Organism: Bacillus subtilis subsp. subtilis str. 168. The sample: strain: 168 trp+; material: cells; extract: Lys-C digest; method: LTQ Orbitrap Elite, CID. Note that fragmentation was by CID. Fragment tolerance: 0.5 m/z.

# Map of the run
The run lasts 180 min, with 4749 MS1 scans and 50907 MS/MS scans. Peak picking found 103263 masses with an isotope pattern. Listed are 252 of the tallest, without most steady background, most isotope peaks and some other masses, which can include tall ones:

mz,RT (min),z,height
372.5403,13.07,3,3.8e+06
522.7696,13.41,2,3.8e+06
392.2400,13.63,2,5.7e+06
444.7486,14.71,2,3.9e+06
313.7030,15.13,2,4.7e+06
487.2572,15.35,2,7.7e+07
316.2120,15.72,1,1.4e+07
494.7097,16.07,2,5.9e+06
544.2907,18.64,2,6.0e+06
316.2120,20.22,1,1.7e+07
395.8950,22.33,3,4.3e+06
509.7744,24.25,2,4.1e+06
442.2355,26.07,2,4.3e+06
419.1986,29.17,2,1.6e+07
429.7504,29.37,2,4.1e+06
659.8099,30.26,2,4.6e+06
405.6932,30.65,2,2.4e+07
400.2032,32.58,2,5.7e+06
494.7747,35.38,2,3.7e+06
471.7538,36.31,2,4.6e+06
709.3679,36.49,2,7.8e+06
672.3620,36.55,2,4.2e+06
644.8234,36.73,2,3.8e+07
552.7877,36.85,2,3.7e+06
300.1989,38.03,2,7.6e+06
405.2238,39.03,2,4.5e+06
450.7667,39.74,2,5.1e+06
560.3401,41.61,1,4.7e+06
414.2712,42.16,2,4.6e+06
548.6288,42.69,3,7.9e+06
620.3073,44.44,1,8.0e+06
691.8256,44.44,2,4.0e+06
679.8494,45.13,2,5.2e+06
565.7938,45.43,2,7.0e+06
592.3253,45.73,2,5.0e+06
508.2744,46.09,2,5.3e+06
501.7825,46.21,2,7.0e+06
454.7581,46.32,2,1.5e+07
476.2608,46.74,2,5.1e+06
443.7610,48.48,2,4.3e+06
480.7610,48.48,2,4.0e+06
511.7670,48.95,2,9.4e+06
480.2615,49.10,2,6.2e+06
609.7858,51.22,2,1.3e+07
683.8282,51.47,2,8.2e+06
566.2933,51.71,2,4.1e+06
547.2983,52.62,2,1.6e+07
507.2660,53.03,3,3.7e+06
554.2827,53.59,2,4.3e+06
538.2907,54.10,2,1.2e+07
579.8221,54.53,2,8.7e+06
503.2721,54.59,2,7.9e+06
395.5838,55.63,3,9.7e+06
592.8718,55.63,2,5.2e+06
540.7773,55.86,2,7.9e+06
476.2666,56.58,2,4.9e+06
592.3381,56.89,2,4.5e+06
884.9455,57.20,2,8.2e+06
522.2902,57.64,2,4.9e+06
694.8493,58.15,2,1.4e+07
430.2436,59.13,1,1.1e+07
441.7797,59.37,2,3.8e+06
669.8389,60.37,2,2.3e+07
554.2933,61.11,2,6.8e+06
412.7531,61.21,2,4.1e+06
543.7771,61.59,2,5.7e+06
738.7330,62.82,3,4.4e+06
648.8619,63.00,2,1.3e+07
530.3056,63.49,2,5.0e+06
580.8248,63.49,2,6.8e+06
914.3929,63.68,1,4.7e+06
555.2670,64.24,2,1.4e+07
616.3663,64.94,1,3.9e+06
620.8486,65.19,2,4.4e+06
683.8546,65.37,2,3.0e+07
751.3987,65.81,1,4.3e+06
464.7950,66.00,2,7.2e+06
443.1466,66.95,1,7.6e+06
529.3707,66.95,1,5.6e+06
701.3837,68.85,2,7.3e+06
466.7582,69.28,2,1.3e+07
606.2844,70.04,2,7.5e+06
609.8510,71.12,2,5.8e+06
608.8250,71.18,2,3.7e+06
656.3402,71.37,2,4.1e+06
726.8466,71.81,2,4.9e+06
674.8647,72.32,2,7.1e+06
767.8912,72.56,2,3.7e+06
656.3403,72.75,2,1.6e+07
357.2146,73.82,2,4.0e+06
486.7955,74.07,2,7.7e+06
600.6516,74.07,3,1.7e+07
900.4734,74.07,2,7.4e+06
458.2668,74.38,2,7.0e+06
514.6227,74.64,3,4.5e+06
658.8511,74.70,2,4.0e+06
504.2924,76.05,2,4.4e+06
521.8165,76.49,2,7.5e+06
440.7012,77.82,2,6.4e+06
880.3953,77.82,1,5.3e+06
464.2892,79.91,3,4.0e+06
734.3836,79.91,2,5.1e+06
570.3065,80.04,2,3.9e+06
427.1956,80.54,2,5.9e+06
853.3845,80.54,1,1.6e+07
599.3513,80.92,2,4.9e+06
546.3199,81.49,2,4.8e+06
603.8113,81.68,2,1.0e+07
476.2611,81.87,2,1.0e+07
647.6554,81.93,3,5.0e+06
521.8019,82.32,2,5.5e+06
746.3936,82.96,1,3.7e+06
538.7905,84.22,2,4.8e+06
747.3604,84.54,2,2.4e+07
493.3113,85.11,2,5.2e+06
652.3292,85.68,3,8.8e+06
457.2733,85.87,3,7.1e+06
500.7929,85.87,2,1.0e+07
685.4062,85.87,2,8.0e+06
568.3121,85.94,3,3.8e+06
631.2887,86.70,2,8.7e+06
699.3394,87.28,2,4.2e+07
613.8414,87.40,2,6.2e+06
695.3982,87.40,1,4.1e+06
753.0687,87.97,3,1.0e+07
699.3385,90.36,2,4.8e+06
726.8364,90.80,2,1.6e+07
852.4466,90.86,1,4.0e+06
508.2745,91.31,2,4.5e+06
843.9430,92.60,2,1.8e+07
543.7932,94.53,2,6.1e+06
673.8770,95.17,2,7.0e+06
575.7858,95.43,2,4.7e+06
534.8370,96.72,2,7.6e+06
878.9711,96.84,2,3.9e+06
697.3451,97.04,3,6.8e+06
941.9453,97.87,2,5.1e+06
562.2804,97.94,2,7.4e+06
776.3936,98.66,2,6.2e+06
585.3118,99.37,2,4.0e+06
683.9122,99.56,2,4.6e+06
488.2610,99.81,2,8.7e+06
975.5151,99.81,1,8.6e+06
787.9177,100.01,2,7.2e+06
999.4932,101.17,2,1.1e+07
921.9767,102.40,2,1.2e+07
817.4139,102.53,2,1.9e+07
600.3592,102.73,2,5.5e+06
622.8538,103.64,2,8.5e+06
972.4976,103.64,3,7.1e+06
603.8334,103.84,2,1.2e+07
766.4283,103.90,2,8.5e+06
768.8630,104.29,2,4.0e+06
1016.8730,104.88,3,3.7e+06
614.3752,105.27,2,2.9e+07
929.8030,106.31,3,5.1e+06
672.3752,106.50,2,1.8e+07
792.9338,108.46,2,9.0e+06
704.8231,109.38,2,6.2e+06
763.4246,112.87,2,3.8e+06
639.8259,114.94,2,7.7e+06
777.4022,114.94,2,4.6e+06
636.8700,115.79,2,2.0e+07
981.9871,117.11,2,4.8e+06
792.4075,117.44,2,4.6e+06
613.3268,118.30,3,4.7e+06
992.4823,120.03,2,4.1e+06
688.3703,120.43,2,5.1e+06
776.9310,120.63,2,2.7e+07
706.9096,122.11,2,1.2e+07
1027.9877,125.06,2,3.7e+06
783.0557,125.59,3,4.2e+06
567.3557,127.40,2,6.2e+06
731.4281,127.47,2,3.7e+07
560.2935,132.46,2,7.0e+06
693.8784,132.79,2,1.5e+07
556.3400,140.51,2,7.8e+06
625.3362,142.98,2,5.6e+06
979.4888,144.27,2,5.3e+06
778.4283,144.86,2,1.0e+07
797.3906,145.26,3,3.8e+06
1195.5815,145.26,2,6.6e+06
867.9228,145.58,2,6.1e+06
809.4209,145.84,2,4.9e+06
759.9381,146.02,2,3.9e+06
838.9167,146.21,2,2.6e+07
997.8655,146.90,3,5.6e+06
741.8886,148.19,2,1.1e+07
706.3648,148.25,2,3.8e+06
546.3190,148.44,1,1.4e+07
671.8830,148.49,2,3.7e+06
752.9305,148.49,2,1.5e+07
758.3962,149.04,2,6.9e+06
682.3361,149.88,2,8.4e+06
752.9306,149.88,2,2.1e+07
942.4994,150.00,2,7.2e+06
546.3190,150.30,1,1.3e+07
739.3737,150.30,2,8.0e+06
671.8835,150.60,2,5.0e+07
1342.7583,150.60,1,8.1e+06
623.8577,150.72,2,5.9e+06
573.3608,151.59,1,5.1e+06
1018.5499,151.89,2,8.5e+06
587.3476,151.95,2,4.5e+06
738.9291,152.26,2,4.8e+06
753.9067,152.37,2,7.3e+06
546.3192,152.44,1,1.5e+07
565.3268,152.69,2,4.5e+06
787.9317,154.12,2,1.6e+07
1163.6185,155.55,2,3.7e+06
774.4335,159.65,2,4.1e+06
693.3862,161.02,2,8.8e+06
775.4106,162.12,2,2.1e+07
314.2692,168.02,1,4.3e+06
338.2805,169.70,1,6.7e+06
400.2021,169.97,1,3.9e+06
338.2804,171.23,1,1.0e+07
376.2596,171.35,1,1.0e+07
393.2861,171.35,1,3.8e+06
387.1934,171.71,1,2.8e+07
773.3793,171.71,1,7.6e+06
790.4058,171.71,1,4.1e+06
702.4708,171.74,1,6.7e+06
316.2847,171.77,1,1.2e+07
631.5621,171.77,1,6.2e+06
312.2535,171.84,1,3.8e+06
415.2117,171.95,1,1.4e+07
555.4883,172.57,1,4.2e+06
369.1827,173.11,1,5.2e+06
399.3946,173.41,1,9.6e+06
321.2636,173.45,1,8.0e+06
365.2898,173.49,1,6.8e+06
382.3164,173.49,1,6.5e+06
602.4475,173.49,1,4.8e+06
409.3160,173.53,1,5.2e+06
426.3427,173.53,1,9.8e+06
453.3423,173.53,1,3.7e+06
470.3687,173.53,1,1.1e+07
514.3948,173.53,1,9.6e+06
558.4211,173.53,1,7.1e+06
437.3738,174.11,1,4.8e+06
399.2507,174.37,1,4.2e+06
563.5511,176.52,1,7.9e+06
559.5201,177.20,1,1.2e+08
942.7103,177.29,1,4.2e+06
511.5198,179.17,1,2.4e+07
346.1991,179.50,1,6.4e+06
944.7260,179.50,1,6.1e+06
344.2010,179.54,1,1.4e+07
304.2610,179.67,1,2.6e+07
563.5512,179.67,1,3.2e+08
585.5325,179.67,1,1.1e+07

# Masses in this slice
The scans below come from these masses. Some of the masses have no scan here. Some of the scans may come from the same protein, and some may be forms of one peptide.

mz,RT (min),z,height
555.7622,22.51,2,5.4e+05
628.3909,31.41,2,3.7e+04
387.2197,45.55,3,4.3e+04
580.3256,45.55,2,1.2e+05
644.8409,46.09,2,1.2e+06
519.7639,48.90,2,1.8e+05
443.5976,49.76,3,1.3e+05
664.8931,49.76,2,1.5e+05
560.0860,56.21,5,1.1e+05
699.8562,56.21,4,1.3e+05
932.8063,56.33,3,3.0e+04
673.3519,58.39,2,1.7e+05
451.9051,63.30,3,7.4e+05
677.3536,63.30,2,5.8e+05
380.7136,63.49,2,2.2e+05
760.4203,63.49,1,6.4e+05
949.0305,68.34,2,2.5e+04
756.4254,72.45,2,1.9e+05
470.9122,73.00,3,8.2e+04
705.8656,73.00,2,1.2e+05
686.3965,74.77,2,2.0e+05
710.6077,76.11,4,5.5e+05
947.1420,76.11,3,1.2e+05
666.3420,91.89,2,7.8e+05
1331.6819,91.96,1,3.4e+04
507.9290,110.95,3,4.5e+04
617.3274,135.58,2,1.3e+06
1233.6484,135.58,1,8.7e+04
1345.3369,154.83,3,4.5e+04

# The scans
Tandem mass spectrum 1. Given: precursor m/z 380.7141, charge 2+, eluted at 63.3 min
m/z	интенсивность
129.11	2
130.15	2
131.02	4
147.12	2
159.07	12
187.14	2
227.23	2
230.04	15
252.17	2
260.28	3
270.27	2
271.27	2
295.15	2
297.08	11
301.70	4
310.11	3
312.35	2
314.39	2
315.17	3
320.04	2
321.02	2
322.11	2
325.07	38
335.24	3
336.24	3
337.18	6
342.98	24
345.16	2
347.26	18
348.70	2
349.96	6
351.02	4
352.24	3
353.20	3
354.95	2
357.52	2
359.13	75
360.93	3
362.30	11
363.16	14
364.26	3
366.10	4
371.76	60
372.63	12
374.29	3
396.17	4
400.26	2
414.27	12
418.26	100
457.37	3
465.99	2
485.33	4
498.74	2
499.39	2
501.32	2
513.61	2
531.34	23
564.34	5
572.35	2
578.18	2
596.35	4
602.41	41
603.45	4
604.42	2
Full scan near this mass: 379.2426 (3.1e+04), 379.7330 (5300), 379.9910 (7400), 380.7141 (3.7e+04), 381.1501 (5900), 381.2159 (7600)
Call: (carb)-DALASIK
Match confidence: good, 85%
Alternative assignments: none
Identified fragments: y1+ +K = 147.12, y2+ +I = 260.28, y3+ +S = 347.26, y4+ +A = 418.26, y5+ +L = 531.34, y6+ +A = 602.41, b1+ +(carb)-D = 159.07, b2+ +A = 230.04, b4+ +LA = 414.27, b5+ +S = 501.32, y1-NH3+ = 130.15, y4-H2O+ = 400.26, b3-H2O+ = 325.07, b4-H2O+ = 396.17, b6-H2O+ = 596.35, a1+ = 131.02, a3+ = 315.17, parent-H2O++ = 371.76, y6+ M+1 = 603.45

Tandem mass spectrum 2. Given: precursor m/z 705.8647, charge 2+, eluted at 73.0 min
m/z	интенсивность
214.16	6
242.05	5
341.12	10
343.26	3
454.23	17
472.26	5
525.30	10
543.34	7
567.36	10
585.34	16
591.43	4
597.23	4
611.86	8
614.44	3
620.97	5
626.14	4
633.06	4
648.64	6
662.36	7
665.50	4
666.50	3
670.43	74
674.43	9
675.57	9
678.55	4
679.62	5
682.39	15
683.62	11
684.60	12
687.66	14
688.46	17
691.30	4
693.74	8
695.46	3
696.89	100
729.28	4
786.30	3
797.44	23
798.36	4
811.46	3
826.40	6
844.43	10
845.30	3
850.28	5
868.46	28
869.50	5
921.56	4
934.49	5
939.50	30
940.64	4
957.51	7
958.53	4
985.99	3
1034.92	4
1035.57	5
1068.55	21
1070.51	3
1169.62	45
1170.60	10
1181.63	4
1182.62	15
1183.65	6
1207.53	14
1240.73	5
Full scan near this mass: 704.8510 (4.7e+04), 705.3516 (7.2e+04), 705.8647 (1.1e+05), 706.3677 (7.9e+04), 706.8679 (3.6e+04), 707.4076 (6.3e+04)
Call: (cam)-LATEAADDILHGK
Match confidence: fair, 80%
Alternative assignments: none
Identified fragments: y3+ +HGK = 341.12, y5+ +IL = 567.36, y6+ +D = 682.39, y7+ +D = 797.44, y8+ +A = 868.46, y9+ +A = 939.50, y10+ +E = 1068.55, y11+ +T = 1169.62, y11++ = 585.34, y12+ +A = 1240.73, y12++ = 620.97, b2+ +(cam)-LA = 242.05, b3+ +T = 343.26, b4+ +E = 472.26, b5+ +A = 543.34, b6+ +A = 614.44, b7+ +D = 729.28, b8+ +D = 844.43, b9+ +I = 957.51, b10+ +L = 1070.51, b11+ +H = 1207.53, y9-H2O+ = 921.56, b5-H2O+ = 525.30, b8-H2O+ = 826.40, a2+ = 214.16, b4-H2O+ or y4+ = 454.23, parent-H2O++ = 696.89, y7+ M+1 = 798.36, b8+ M+1 = 845.30, y8+ M+1 = 869.50, y9+ M+1 = 940.64, b9+ M+1 = 958.53, y11+ M+1 = 1170.60

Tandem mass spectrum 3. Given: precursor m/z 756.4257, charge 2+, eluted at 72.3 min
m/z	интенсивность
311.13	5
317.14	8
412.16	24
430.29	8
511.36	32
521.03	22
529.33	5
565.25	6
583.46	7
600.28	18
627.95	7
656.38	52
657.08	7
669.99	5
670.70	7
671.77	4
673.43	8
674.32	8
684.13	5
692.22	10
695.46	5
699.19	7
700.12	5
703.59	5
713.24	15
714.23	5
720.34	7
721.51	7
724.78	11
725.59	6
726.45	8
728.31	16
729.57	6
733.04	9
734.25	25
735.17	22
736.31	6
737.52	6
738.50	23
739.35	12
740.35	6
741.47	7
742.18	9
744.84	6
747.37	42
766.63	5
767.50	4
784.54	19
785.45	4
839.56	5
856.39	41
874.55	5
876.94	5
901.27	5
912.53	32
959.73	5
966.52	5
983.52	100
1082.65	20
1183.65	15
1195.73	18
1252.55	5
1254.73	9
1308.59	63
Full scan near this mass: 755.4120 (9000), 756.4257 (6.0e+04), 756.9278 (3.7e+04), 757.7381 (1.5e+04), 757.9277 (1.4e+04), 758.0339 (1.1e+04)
Call: (cam)-LSATVAQQPELIGK
Match confidence: fair, 70%
Alternative assignments: none
Identified fragments: y3+ +IGK = 317.14, y6+ +PEL = 656.38, y7+ +Q = 784.54, y8+ +Q = 912.53, y9+ +A = 983.52, y10+ +V = 1082.65, y11+ +T = 1183.65, y12+ +A = 1254.73, y12++ = 627.95, b5+ = 529.33, b6+ +A = 600.28, b7+ +Q = 728.31, b8+ +Q = 856.39, b11+ +PEL = 1195.73, b12+ +I = 1308.59, y9-NH3+ = 966.52, b3-H2O+ = 311.13, b4-H2O+ = 412.16, b5-H2O+ = 511.36, b8-NH3+ = 839.56, y4+ or b4+ = 430.29, parent-H2O++ = 747.37, y7+ M+1 = 785.45

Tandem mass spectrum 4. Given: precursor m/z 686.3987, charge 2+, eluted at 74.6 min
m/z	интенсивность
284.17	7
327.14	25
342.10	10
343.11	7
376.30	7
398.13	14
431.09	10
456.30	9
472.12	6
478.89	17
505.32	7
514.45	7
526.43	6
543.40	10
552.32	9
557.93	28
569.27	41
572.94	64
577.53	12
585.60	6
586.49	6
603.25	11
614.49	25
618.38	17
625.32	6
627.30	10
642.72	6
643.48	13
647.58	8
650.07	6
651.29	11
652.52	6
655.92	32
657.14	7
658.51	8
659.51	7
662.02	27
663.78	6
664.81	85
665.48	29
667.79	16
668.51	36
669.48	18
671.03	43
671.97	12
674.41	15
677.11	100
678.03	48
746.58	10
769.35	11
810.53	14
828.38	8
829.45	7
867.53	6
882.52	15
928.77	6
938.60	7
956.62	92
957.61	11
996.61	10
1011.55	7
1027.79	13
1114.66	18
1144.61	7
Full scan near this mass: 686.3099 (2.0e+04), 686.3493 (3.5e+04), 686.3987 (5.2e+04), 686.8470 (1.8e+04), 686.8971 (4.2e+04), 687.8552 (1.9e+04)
Call: (carb)-TISAPLKLETQK
Match confidence: good, 85%
Alternative assignments: none
Identified fragments: y3+ +TQK = 376.30, y4+ +E = 505.32, y5+ +L = 618.38, y6+ +K = 746.58, y8+ +PL = 956.62, y8++ = 478.89, y9+ +A = 1027.79, y9++ = 514.45, y10+ +S = 1114.66, y10++ = 557.93, y11++ +I = 614.49, b8+ = 867.53, b9+ +E = 996.61, y8-H2O+ = 938.60, b3-H2O+ = 327.14, b4-H2O+ = 398.13, parent-H2O++ = 677.11, y8+ M+1 = 957.61

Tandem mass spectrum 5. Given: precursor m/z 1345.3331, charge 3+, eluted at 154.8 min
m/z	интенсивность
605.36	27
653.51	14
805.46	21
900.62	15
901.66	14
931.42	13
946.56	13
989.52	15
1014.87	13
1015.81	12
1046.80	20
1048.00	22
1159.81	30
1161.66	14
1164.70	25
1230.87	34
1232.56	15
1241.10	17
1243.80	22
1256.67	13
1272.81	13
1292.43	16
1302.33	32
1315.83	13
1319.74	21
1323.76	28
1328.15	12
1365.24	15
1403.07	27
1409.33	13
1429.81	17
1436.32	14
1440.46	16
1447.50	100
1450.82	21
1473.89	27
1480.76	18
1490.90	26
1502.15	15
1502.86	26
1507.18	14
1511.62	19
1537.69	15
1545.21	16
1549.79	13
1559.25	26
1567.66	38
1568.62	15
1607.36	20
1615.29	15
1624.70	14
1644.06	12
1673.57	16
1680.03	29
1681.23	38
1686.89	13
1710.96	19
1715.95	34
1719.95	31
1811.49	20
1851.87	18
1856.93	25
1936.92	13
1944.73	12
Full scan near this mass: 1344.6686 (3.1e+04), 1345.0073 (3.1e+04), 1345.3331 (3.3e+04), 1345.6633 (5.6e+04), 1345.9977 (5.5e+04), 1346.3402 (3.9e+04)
Call: (carb)-GLTVMENLLQGHPDIQAVFAHNDEMALGALEAINSSGK
Match confidence: speculative, 30%
Alternative assignments: none
Identified fragments: y6+ = 605.36, y8+ +EA = 805.46, y10+ +AL = 989.52, y11+ +G = 1046.80, y12+ +L = 1159.81, y13+ +A = 1230.87, y15+ +EM = 1490.90, y17+ +ND = 1719.95, y18+ +H = 1856.93, y24++ = 1243.80, y30++ = 1567.66, y32++ +NL = 1681.23, y35+++ +VME = 1241.10, b17++ = 931.42, b23++ = 1272.81, b25++ +EM = 1403.07, b31++ = 1680.03, b37++ = 1944.73, y15-NH3+ = 1473.89, y25-H2O++ = 1292.43, b12-NH3+ = 1319.74

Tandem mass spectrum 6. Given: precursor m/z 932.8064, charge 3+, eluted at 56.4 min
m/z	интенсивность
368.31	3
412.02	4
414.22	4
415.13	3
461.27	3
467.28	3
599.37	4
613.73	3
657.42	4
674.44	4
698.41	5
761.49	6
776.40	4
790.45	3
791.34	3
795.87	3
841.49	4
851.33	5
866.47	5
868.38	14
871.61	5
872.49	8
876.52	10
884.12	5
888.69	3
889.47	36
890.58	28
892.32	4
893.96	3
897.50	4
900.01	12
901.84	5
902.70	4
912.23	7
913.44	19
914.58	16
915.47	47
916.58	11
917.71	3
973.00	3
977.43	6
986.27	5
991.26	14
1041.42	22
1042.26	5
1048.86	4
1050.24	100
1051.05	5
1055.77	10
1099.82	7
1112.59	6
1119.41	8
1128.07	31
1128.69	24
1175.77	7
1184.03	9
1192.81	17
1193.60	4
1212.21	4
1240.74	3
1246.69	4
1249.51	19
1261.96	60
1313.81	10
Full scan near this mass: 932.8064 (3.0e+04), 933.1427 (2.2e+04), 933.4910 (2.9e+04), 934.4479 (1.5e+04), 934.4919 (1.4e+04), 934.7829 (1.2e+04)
Call: VAELEGVPGASATRERGSGFHNIADQK
Match confidence: firm, 99%
Alternative assignments: none
Identified fragments: y4+ = 461.27, y18++ = 973.00, y20++ +PG = 1050.24, y21++ +V = 1099.82, y22++ +G = 1128.07, y23++ +E = 1192.81, y24++ +L = 1249.51, y25++ +E = 1313.81, y26+++ +A = 900.01, b6+ = 599.37, b7+ +V = 698.41, b19++ = 913.44, b25++ = 1261.96, y20-H2O++ or y20-NH3++ = 1041.42, y22-H2O++ or y22-NH3++ = 1119.41, y23-NH3++ or y23-H2O++ = 1184.03

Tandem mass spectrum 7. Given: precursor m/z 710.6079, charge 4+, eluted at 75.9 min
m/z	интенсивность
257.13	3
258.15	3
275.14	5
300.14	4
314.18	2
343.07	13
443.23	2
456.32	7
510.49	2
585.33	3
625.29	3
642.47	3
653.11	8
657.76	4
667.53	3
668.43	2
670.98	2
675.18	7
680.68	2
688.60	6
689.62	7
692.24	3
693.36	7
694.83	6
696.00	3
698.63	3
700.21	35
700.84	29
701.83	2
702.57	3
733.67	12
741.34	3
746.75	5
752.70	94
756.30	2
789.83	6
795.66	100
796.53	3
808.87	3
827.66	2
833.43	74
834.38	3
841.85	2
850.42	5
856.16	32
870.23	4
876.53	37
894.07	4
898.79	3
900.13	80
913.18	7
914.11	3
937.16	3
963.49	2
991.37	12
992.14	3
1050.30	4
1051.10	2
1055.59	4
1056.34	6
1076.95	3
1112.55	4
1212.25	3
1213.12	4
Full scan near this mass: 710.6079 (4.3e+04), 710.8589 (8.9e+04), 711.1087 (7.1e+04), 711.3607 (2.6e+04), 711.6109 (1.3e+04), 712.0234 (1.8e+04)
Against scan 6, the neutral mass is about 43.01 Da heavier. Recurring here: that scan's y20++ and y26+++. Shifted by that mass: that scan's b6+ to 642.47, b7+ to 741.34.
Call: (carb)-VAELEGVPGASATRERGSGFHNIADQK
Match confidence: fair, 80%
Alternative assignments: none
Identified fragments: y2+ +QK = 275.14, y20++ = 1050.30, y20+++ = 700.84, y21+++ +V = 733.67, y22+++ +G = 752.70, y23+++ +E = 795.66, y24+++ +L = 833.43, y25+++ +E = 876.53, y26+++ +A = 900.13, b3+ +(carb)-VAE = 343.07, b4+ +L = 456.32, b5+ +E = 585.33, b6+ +G = 642.47, b7+ +V = 741.34, b25+++ = 856.16, y2-H2O+ = 257.13, y2-NH3+ = 258.15

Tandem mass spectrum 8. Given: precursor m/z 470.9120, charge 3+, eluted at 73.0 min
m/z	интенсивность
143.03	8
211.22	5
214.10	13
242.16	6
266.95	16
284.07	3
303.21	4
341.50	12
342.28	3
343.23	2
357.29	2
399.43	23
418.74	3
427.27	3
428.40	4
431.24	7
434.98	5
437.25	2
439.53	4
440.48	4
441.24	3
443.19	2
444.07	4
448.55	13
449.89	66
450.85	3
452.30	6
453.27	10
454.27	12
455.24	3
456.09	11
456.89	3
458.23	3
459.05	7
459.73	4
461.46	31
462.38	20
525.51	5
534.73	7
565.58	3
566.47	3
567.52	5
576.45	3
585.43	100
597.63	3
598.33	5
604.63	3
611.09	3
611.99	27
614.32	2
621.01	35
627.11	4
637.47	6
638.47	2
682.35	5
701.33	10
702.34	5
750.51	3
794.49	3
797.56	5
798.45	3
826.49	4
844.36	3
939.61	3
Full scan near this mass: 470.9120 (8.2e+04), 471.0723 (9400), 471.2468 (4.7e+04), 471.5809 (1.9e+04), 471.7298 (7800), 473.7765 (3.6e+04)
Call: (cam)-LATEAADDILHGK
Match confidence: fair, 80%
Alternative assignments: none
Identified fragments: y4+ = 454.27, y5+ +I = 567.52, y6+ +D = 682.35, y7+ +D = 797.56, y7++ = 399.43, y7+++ = 266.95, y8++ +A = 434.98, y9+ +A = 939.61, y11++ +TE = 585.43, y12++ +A = 621.01, b2+ +(cam)-LA = 242.16, b6+ = 614.32, b8+ +DD = 844.36, y9-H2O++ = 461.46, y12-H2O++ = 611.99, a2+ = 214.10, y3+ or y6++ = 341.50, y4+ M+1 = 455.24, y7+ M+1 = 798.45

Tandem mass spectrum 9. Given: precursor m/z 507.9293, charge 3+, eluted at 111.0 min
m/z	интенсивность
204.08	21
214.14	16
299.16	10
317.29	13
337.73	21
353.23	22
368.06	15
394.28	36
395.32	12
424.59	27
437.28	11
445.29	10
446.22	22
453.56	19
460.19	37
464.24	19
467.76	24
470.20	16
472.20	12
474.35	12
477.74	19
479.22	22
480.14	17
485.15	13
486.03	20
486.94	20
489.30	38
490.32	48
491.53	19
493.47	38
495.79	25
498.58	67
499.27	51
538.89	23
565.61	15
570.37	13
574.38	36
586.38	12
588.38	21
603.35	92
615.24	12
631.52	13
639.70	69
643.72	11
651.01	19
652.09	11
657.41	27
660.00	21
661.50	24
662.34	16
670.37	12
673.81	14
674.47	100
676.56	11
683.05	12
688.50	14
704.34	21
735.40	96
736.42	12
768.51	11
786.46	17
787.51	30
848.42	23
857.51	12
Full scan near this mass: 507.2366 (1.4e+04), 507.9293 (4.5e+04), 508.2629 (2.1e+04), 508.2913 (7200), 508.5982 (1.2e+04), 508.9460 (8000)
Call: GGEMAAAFIADK(carb)LGK
Match confidence: good, 90%
Alternative assignments: none
Identified fragments: y2+ +GK = 204.08, y3+ +L = 317.29, y5+ +DK(carb) = 603.35, y6+ +A = 674.47, y7+ +I = 787.51, y7++ = 394.28, y8++ +F = 467.76, y10++ +AA = 538.89, y11++ +A = 574.38, y12++ +M = 639.70, y13++ +E = 704.34, b5+ = 446.22, b7+ +AA = 588.38, b8+ +F = 735.40, b9+ +I = 848.42, b10++ +A = 460.19, b13++ +DK(carb)L = 660.00, b14++ +G = 688.50, y5-NH3+ = 586.38, y6-NH3+ = 657.41, b6-H2O+ = 499.27, y14+++ or a6+ = 489.30, b8+ M+1 = 736.42

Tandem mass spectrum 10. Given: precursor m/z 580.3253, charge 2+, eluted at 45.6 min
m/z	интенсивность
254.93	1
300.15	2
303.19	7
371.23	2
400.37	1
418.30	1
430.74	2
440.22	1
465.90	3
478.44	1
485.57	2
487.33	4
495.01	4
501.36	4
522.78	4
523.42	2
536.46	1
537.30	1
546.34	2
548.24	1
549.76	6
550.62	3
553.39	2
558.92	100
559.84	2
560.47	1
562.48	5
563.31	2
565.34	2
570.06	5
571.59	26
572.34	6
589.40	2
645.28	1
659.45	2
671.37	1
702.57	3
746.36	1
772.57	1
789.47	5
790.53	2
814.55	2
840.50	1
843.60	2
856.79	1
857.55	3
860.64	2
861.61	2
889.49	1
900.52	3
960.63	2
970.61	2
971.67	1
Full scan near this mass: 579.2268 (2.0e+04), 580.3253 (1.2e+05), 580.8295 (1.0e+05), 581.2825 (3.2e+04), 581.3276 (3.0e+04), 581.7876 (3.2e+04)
Call: DALASIK(carb)DRK
Match confidence: good, 90%
Alternative assignments: none
Identified fragments: y2+ +RK = 303.19, y5+ +IK(carb)D = 702.57, y6+ +S = 789.47, y7+ +A = 860.64, b3+ +DAL = 300.15, b8+ = 857.55, b6-H2O+ = 553.39, y6+ M+1 = 790.53, y7+ M+1 = 861.61

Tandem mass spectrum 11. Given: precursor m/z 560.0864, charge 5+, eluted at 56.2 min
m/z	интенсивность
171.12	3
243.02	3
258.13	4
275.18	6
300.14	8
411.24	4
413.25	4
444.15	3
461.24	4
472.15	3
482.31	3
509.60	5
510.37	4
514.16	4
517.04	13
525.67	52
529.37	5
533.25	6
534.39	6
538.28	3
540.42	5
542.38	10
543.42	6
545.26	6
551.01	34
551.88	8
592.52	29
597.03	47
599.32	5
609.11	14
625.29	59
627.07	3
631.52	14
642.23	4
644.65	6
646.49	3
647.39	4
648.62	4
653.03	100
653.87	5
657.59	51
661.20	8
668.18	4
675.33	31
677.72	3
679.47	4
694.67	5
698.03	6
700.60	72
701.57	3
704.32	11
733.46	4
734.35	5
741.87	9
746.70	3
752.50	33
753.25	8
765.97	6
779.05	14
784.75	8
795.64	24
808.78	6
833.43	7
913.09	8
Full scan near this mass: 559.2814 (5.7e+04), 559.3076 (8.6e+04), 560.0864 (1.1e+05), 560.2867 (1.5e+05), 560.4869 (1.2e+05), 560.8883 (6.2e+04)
The same neutral mass as scan 6, at another charge and at about the same time. Recurring here: that scan's b6+, b19++ and y4+.
Call: VAELEGVPGASATRERGSGFHNIADQK
Match confidence: firm, 99%
Alternative assignments: none
Identified fragments: y2+ +QK = 275.18, y4+ +AD = 461.24, y20+++ = 700.60, y22+++ +GV = 752.50, b2+ +VA = 171.12, b3+ +E = 300.14, b5+ +LE = 542.38, b6+ +G = 599.32, b19++ = 913.09, b19+++ = 609.11, b22+++ +FHN = 741.87, b14-H2O++ = 661.20, b8+ or y23+++ = 795.64

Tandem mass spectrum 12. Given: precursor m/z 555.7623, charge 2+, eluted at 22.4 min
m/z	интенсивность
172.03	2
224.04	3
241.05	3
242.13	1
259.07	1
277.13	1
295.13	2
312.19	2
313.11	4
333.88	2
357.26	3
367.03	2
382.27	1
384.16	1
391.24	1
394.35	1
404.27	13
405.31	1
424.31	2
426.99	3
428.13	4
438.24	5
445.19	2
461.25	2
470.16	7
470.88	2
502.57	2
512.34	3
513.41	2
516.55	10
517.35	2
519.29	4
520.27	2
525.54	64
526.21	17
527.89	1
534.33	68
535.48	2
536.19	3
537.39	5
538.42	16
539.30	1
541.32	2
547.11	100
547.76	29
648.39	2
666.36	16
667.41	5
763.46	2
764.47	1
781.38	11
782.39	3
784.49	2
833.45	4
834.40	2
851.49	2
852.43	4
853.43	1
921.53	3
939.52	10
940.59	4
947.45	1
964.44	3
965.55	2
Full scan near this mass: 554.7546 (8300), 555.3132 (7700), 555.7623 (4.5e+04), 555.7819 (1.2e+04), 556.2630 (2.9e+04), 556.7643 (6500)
Call: (carb)-QSADFDRTK
Match confidence: good, 85%
Alternative assignments: none
Identified fragments: y3+ +RTK = 404.27, y4+ +D = 519.29, y5+ +F = 666.36, y5++ = 333.88, y6+ +D = 781.38, y7+ +A = 852.43, y8+ +S = 939.52, y8++ = 470.16, b8+ = 964.44, y8-H2O+ = 921.53, y8-H2O++ = 461.25, b2-H2O+ = 241.05, b3-NH3+ = 313.11, b4-NH3+ = 428.13, parent-H2O++ = 547.11, y3+ M+1 = 405.31, y4+ M+1 = 520.27, y5+ M+1 = 667.41, y6+ M+1 = 782.39, y7+ M+1 = 853.43, y8+ M+1 = 940.59, b8+ M+1 = 965.55

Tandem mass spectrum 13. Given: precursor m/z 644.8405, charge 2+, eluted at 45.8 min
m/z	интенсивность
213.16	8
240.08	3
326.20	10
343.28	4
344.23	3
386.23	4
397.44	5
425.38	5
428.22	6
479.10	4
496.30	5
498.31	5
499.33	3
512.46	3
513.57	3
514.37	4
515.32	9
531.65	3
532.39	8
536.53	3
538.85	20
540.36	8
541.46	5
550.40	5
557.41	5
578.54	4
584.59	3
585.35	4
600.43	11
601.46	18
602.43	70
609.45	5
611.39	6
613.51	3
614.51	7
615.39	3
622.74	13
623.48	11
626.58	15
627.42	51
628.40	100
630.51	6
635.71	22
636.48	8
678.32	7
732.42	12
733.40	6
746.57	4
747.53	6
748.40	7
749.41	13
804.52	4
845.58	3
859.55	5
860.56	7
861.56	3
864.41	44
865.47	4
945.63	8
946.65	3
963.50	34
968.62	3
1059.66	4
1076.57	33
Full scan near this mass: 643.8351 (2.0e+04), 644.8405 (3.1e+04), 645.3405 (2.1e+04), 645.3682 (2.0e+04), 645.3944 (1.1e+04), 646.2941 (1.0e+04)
Call: VIIVDAQNDSSK
Match confidence: firm, 99%
Alternative assignments: none
Identified fragments: y5+ = 550.40, y6+ +Q = 678.32, y7+ +A = 749.41, y8+ +D = 864.41, y9+ +V = 963.50, y10+ +I = 1076.57, y10++ = 538.85, b2+ +VI = 213.16, b3+ +I = 326.20, b4+ +V = 425.38, b5+ +D = 540.36, b6+ +A = 611.39, b9+ +QND = 968.62, y7-NH3+ = 732.42, a4+ = 397.44, a5+ = 512.46, parent-H2O++ = 635.71, y7-NH3+ M+1 = 733.40, y8+ M+1 = 865.47

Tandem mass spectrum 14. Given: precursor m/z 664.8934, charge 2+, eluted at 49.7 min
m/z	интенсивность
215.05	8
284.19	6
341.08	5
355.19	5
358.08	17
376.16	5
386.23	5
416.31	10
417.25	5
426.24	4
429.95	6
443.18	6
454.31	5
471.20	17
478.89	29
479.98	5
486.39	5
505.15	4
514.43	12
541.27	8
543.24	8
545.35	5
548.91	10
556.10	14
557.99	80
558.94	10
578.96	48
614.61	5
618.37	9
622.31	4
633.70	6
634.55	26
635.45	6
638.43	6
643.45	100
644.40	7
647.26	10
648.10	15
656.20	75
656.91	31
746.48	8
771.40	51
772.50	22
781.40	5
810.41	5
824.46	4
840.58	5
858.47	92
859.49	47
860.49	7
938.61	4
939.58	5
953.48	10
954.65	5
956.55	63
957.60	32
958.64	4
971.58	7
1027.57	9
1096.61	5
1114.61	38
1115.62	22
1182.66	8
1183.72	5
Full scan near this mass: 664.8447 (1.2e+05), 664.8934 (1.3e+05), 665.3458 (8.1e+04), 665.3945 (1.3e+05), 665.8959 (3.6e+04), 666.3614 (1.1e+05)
Relative to scan 4, the neutral mass is about 43.01 Da lighter. The peaks in common include that scan's y5+, y6+, y8+, y8++, y9+, y9++, y10+ and y10++. Shifted by that mass: that scan's b8+ to 824.46, b9+ to 953.48.
Call: TISAPLKLETQK
Match confidence: firm, 99%
Alternative assignments: none
Identified fragments: y3+ +TQK = 376.16, y4+ +E = 505.15, y5+ +L = 618.37, y6+ +K = 746.48, y7+ +L = 859.49, y8+ +P = 956.55, y8++ = 478.89, y9+ +A = 1027.57, y9++ = 514.43, y10+ +S = 1114.61, y10++ = 557.99, b2+ +TI = 215.05, b8+ = 824.46, b9+ +E = 953.48, b11+ +TQ = 1182.66, y3-H2O+ = 358.08, y8-H2O+ = 938.61, y8-NH3+ = 939.58, y10-H2O+ = 1096.61, y10-H2O++ = 548.91, b3-H2O+ = 284.19, b4-H2O+ = 355.19, parent-H2O++ = 656.20, y7+ M+1 = 860.49, b9+ M+1 = 954.65, y8+ M+1 = 957.60, y10+ M+1 = 1115.62, b11+ M+1 = 1183.72

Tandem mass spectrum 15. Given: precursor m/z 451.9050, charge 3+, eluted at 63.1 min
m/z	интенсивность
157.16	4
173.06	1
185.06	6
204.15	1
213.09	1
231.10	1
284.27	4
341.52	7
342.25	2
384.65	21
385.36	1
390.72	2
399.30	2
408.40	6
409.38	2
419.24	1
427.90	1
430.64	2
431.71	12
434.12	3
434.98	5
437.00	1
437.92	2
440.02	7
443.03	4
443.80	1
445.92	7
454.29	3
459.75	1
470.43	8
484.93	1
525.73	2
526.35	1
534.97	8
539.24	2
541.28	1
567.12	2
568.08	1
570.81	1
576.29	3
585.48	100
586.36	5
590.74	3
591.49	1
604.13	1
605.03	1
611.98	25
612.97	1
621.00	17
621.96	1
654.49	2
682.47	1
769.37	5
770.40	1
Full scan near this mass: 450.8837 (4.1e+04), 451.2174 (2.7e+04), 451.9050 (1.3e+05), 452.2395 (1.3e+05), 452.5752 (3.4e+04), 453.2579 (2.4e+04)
Call: LATEAADDILHGK
Match confidence: firm, 99%
Alternative assignments: none
Identified fragments: y4+ = 454.29, y8++ = 434.98, y9++ +A = 470.43, y10++ +E = 534.97, y11++ +T = 585.48, y12++ +A = 621.00, b2+ +LA = 185.06, y12-H2O++ = 611.98, b8-H2O+ = 769.37, a2+ = 157.16, b8-H2O+ M+1 = 770.40

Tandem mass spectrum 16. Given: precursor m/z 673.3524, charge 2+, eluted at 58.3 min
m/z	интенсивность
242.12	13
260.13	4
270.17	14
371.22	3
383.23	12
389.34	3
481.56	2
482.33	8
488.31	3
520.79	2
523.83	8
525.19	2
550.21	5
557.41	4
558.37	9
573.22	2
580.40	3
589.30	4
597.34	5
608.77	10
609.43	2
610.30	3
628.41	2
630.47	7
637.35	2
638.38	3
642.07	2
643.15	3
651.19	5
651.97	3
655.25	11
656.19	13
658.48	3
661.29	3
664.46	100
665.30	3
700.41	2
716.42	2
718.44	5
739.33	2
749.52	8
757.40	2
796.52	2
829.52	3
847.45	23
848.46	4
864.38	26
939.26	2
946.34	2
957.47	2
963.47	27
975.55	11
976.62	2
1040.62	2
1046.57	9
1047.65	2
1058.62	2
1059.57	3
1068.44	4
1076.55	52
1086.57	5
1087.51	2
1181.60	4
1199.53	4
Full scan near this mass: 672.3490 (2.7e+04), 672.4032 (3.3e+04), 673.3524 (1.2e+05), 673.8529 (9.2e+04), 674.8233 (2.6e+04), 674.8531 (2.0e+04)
Call: EGIAKEEAEELK
Match confidence: good, 90%
Alternative assignments: none
Identified fragments: y2+ +LK = 260.13, y3+ +E = 389.34, y5+ +AE = 589.30, y6+ +E = 718.44, y7+ +E = 847.45, y8+ +K = 975.55, y8++ = 488.31, y9+ +A = 1046.57, y9++ = 523.83, y10++ +I = 580.40, y11++ +G = 608.77, b4+ = 371.22, b6+ +KE = 628.41, b7+ +E = 757.40, b9+ +AE = 957.47, b10+ +E = 1086.57, b11+ +L = 1199.53, y6-H2O+ = 700.41, y7-H2O+ = 829.52, b5-NH3+ = 482.33, b6-H2O+ = 610.30, b7-H2O+ = 739.33, b10-H2O+ = 1068.44, b11-H2O+ = 1181.60, parent-H2O++ = 664.46, y7+ M+1 = 848.46, y8+ M+1 = 976.62, y9+ M+1 = 1047.65, b10+ M+1 = 1087.51

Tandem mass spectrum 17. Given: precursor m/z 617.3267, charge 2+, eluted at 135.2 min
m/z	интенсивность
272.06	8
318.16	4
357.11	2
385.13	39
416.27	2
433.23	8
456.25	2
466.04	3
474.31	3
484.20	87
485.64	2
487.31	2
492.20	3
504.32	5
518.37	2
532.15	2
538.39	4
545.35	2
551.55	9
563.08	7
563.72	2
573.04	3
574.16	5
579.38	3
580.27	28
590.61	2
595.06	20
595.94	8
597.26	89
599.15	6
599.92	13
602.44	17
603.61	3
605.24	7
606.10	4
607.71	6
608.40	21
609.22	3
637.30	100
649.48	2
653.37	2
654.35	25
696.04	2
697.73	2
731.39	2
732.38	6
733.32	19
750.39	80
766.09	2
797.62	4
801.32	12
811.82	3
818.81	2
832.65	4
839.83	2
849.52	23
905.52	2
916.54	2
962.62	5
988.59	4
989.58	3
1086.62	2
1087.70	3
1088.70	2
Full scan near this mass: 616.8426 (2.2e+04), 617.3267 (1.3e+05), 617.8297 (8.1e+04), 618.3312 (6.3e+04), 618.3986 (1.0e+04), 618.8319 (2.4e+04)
Call: (carb)-DILVIGFDGNK
Match confidence: good, 90%
Alternative assignments: none
Identified fragments: y3+ +GNK = 318.16, y4+ +D = 433.23, y5+ +F = 580.27, y6+ +G = 637.30, y7+ +I = 750.39, y8+ +V = 849.52, y9+ +L = 962.62, b2+ +(carb)-DI = 272.06, b3+ +L = 385.13, b4+ +V = 484.20, b5+ +I = 597.26, b6+ +G = 654.35, b7+ +F = 801.32, b8+ +D = 916.54, b10+ +GN = 1087.70, y7-H2O+ = 732.38, y7-NH3+ = 733.32, b5-H2O+ = 579.38, a3+ = 357.11, a4+ = 456.25, parent-H2O++ = 608.40

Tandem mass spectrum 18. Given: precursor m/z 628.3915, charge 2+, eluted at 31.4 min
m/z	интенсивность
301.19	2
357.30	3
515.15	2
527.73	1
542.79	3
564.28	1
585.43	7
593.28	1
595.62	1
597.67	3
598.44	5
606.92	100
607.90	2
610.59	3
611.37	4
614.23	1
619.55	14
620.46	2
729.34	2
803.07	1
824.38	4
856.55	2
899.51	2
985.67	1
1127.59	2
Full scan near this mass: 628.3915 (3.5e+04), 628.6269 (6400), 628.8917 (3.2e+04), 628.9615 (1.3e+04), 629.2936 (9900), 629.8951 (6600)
Call: K(carb)VQKTISAPLK
Match confidence: tentative, 40%
Alternative assignments: (carb)-KVQKTISAPLK [speculative, 20%]; KVQK(carb)TISAPLK [speculative, 10%]
Too few site-determining ions to place the modification firmly.
Identified fragments (best match): y3+ +PLK = 357.30, y5+ +SA = 515.15, y10++ = 542.79, b8+ = 899.51, parent-H2O++ = 619.55

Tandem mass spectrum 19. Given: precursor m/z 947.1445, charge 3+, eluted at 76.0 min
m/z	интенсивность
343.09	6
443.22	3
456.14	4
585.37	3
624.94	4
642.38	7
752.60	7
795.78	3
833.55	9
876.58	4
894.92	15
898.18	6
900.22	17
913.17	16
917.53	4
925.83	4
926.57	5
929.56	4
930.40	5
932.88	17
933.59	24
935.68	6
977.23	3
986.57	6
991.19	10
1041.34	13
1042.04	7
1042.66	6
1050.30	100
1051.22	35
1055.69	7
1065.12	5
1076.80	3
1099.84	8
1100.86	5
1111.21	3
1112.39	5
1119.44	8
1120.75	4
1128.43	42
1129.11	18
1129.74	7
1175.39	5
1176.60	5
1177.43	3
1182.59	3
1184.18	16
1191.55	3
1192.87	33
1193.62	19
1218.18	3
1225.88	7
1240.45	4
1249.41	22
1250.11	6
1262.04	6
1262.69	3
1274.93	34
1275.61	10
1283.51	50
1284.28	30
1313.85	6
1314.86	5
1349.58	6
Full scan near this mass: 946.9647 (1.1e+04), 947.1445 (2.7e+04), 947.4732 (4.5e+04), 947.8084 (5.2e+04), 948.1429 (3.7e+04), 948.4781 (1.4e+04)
Call: (carb)-VAELEGVPGASATRERGSGFHNIADQK
Match confidence: speculative, 35%
Alternative assignments: none
Identified fragments: y20++ = 1050.30, y21++ +V = 1099.84, y22++ +G = 1128.43, y23++ +E = 1192.87, y24++ +L = 1249.41, y25++ +E = 1313.85, y26+++ +A = 900.22, b3+ +(carb)-VAE = 343.09, b4+ +L = 456.14, b5+ +E = 585.37, b6+ +G = 642.38, b21++ = 1076.80, b25++ = 1283.51, y4-H2O+ = 443.22, y24+++ or b16++ = 833.55, y20-H2O++ or y20-NH3++ = 1041.34

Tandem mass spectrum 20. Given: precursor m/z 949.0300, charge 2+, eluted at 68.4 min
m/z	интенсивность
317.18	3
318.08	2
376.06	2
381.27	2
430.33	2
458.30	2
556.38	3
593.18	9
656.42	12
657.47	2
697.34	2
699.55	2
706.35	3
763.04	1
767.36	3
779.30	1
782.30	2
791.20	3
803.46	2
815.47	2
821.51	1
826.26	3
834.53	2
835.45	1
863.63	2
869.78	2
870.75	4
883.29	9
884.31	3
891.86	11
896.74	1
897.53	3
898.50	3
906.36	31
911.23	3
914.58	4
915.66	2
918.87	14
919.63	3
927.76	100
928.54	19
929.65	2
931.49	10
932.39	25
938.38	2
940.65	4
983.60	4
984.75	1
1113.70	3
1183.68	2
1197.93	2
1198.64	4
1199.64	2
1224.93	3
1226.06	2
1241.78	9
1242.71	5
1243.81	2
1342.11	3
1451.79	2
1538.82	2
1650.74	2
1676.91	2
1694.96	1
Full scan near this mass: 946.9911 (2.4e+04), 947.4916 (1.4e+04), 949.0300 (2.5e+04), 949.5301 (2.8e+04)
Call: (carb)-DRKLSATVAQQPELIGK
Match confidence: speculative, 15%
Alternative assignments: DRK(carb)LSATVAQQPELIGK [speculative, 15%]
Too few site-determining ions to place the modification firmly.
Identified fragments (best match): y3+ +IGK = 317.18, y4+ +L = 430.33, y6+ +PE = 656.42, y9+ +AQQ = 983.60, b4+ = 556.38, b7+ +SAT = 815.47, b8+ +V = 914.58, b10+ +AQ = 1113.70, b11+ +Q = 1241.78, b8-NH3+ = 897.53, b15-NH3+ = 1676.91, y6+ M+1 = 657.47, b8+ M+1 = 915.66, y9+ M+1 = 984.75, b11+ M+1 = 1242.71

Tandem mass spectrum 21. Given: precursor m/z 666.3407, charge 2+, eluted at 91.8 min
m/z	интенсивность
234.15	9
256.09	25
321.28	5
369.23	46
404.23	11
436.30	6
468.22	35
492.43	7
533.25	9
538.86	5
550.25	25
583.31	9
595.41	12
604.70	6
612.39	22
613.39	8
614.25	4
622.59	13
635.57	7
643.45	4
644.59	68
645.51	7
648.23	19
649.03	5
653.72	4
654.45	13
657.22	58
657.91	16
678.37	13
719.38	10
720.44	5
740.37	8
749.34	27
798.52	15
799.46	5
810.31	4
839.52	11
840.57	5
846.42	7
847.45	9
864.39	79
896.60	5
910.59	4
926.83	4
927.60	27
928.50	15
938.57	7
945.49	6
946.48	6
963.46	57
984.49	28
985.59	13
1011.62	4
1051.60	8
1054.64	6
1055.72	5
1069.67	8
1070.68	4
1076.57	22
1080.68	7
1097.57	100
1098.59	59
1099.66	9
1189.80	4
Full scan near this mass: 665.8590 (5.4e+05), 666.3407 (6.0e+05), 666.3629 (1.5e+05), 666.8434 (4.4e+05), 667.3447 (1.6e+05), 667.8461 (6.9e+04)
Against scan 13, this peptide measures about 43.00 Da heavier. Recurring here: that scan's y5+, y6+, y7+, y8+, y9+, y10+ and y10++. Moved by the same mass: scan 13's b2+ to 256.09, b3+ to 369.23, b4+ to 468.22, b5+ to 583.31, b6+ to 654.45.
Call: (carb)-VIIVDAQNDSSK
Match confidence: good, 90%
Alternative assignments: none
Identified fragments: y2+ +SK = 234.15, y3+ +S = 321.28, y4+ +D = 436.30, y5+ +N = 550.25, y6+ +Q = 678.37, y7+ +A = 749.34, y8+ +D = 864.39, y9+ +V = 963.46, y10+ +I = 1076.57, y10++ = 538.86, y11++ +I = 595.41, b2+ +(carb)-VI = 256.09, b3+ +I = 369.23, b4+ +V = 468.22, b5+ +D = 583.31, b6+ +A = 654.45, b8+ +QN = 896.60, b9+ +D = 1011.62, y5-NH3+ = 533.25, y8-H2O+ = 846.42, y8-NH3+ = 847.45, y9-H2O+ = 945.49, y9-NH3+ = 946.48, b10-H2O+ = 1080.68, parent-H2O++ = 657.22

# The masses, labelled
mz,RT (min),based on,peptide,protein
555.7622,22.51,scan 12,(carb)-QSADFDRTK,rbsB
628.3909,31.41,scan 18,K(carb)VQKTISAPLK (only a guess),"rbsB, if the peptide is right"
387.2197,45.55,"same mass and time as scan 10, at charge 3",DALASIK(carb)DRK,rbsB
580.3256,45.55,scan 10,DALASIK(carb)DRK,rbsB
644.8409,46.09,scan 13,VIIVDAQNDSSK,rbsB
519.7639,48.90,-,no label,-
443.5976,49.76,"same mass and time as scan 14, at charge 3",TISAPLKLETQK,rbsB
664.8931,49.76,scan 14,TISAPLKLETQK,rbsB
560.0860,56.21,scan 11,VAELEGVPGASATRERGSGFHNIADQK,rbsB
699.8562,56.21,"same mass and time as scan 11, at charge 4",VAELEGVPGASATRERGSGFHNIADQK,rbsB
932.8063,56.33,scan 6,VAELEGVPGASATRERGSGFHNIADQK,rbsB
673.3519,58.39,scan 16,EGIAKEEAEELK,rplL
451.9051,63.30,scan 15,LATEAADDILHGK,rbsB
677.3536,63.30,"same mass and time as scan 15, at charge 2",LATEAADDILHGK,rbsB
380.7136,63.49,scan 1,(carb)-DALASIK,rbsB
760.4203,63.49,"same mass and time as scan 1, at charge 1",(carb)-DALASIK,rbsB
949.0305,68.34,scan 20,(carb)-DRKLSATVAQQPELIGK (only a guess),"rbsB, if the peptide is right"
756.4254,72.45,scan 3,(cam)-LSATVAQQPELIGK (uncertain),"rbsB, if the peptide is right"
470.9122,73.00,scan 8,(cam)-LATEAADDILHGK (uncertain),"rbsB, if the peptide is right"
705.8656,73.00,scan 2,(cam)-LATEAADDILHGK (uncertain),"rbsB, if the peptide is right"
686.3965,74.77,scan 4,(carb)-TISAPLKLETQK,rbsB
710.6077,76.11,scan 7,(carb)-VAELEGVPGASATRERGSGFHNIADQK (uncertain),"rbsB, if the peptide is right"
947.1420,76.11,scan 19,(carb)-VAELEGVPGASATRERGSGFHNIADQK (only a guess),"rbsB, if the peptide is right"
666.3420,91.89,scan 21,(carb)-VIIVDAQNDSSK,rbsB
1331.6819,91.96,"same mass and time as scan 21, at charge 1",(carb)-VIIVDAQNDSSK,rbsB
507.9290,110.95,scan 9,GGEMAAAFIADK(carb)LGK,rbsB
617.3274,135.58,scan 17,(carb)-DILVIGFDGNK,rbsB
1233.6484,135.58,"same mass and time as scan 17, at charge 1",(carb)-DILVIGFDGNK,rbsB
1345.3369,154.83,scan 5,(carb)-GLTVMENLLQGHPDIQAVFAHNDEMALGALEAINSSGK (only a guess),"rbsB, if the peptide is right"

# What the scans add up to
- Scans 1, 4, 6, 9, 10, 11, 12, 13, 14, 15, 17 and 21: 9 peptides of Ribose import binding protein RbsB (rbsB, P36949). These scans cover residues 70-81, 144-158, 162-188, 195-203, 242-262, 277-289 and 294-305 of its 305 residues. Scans 2, 3, 5, 7, 8, 18, 19 and 20 may belong here too.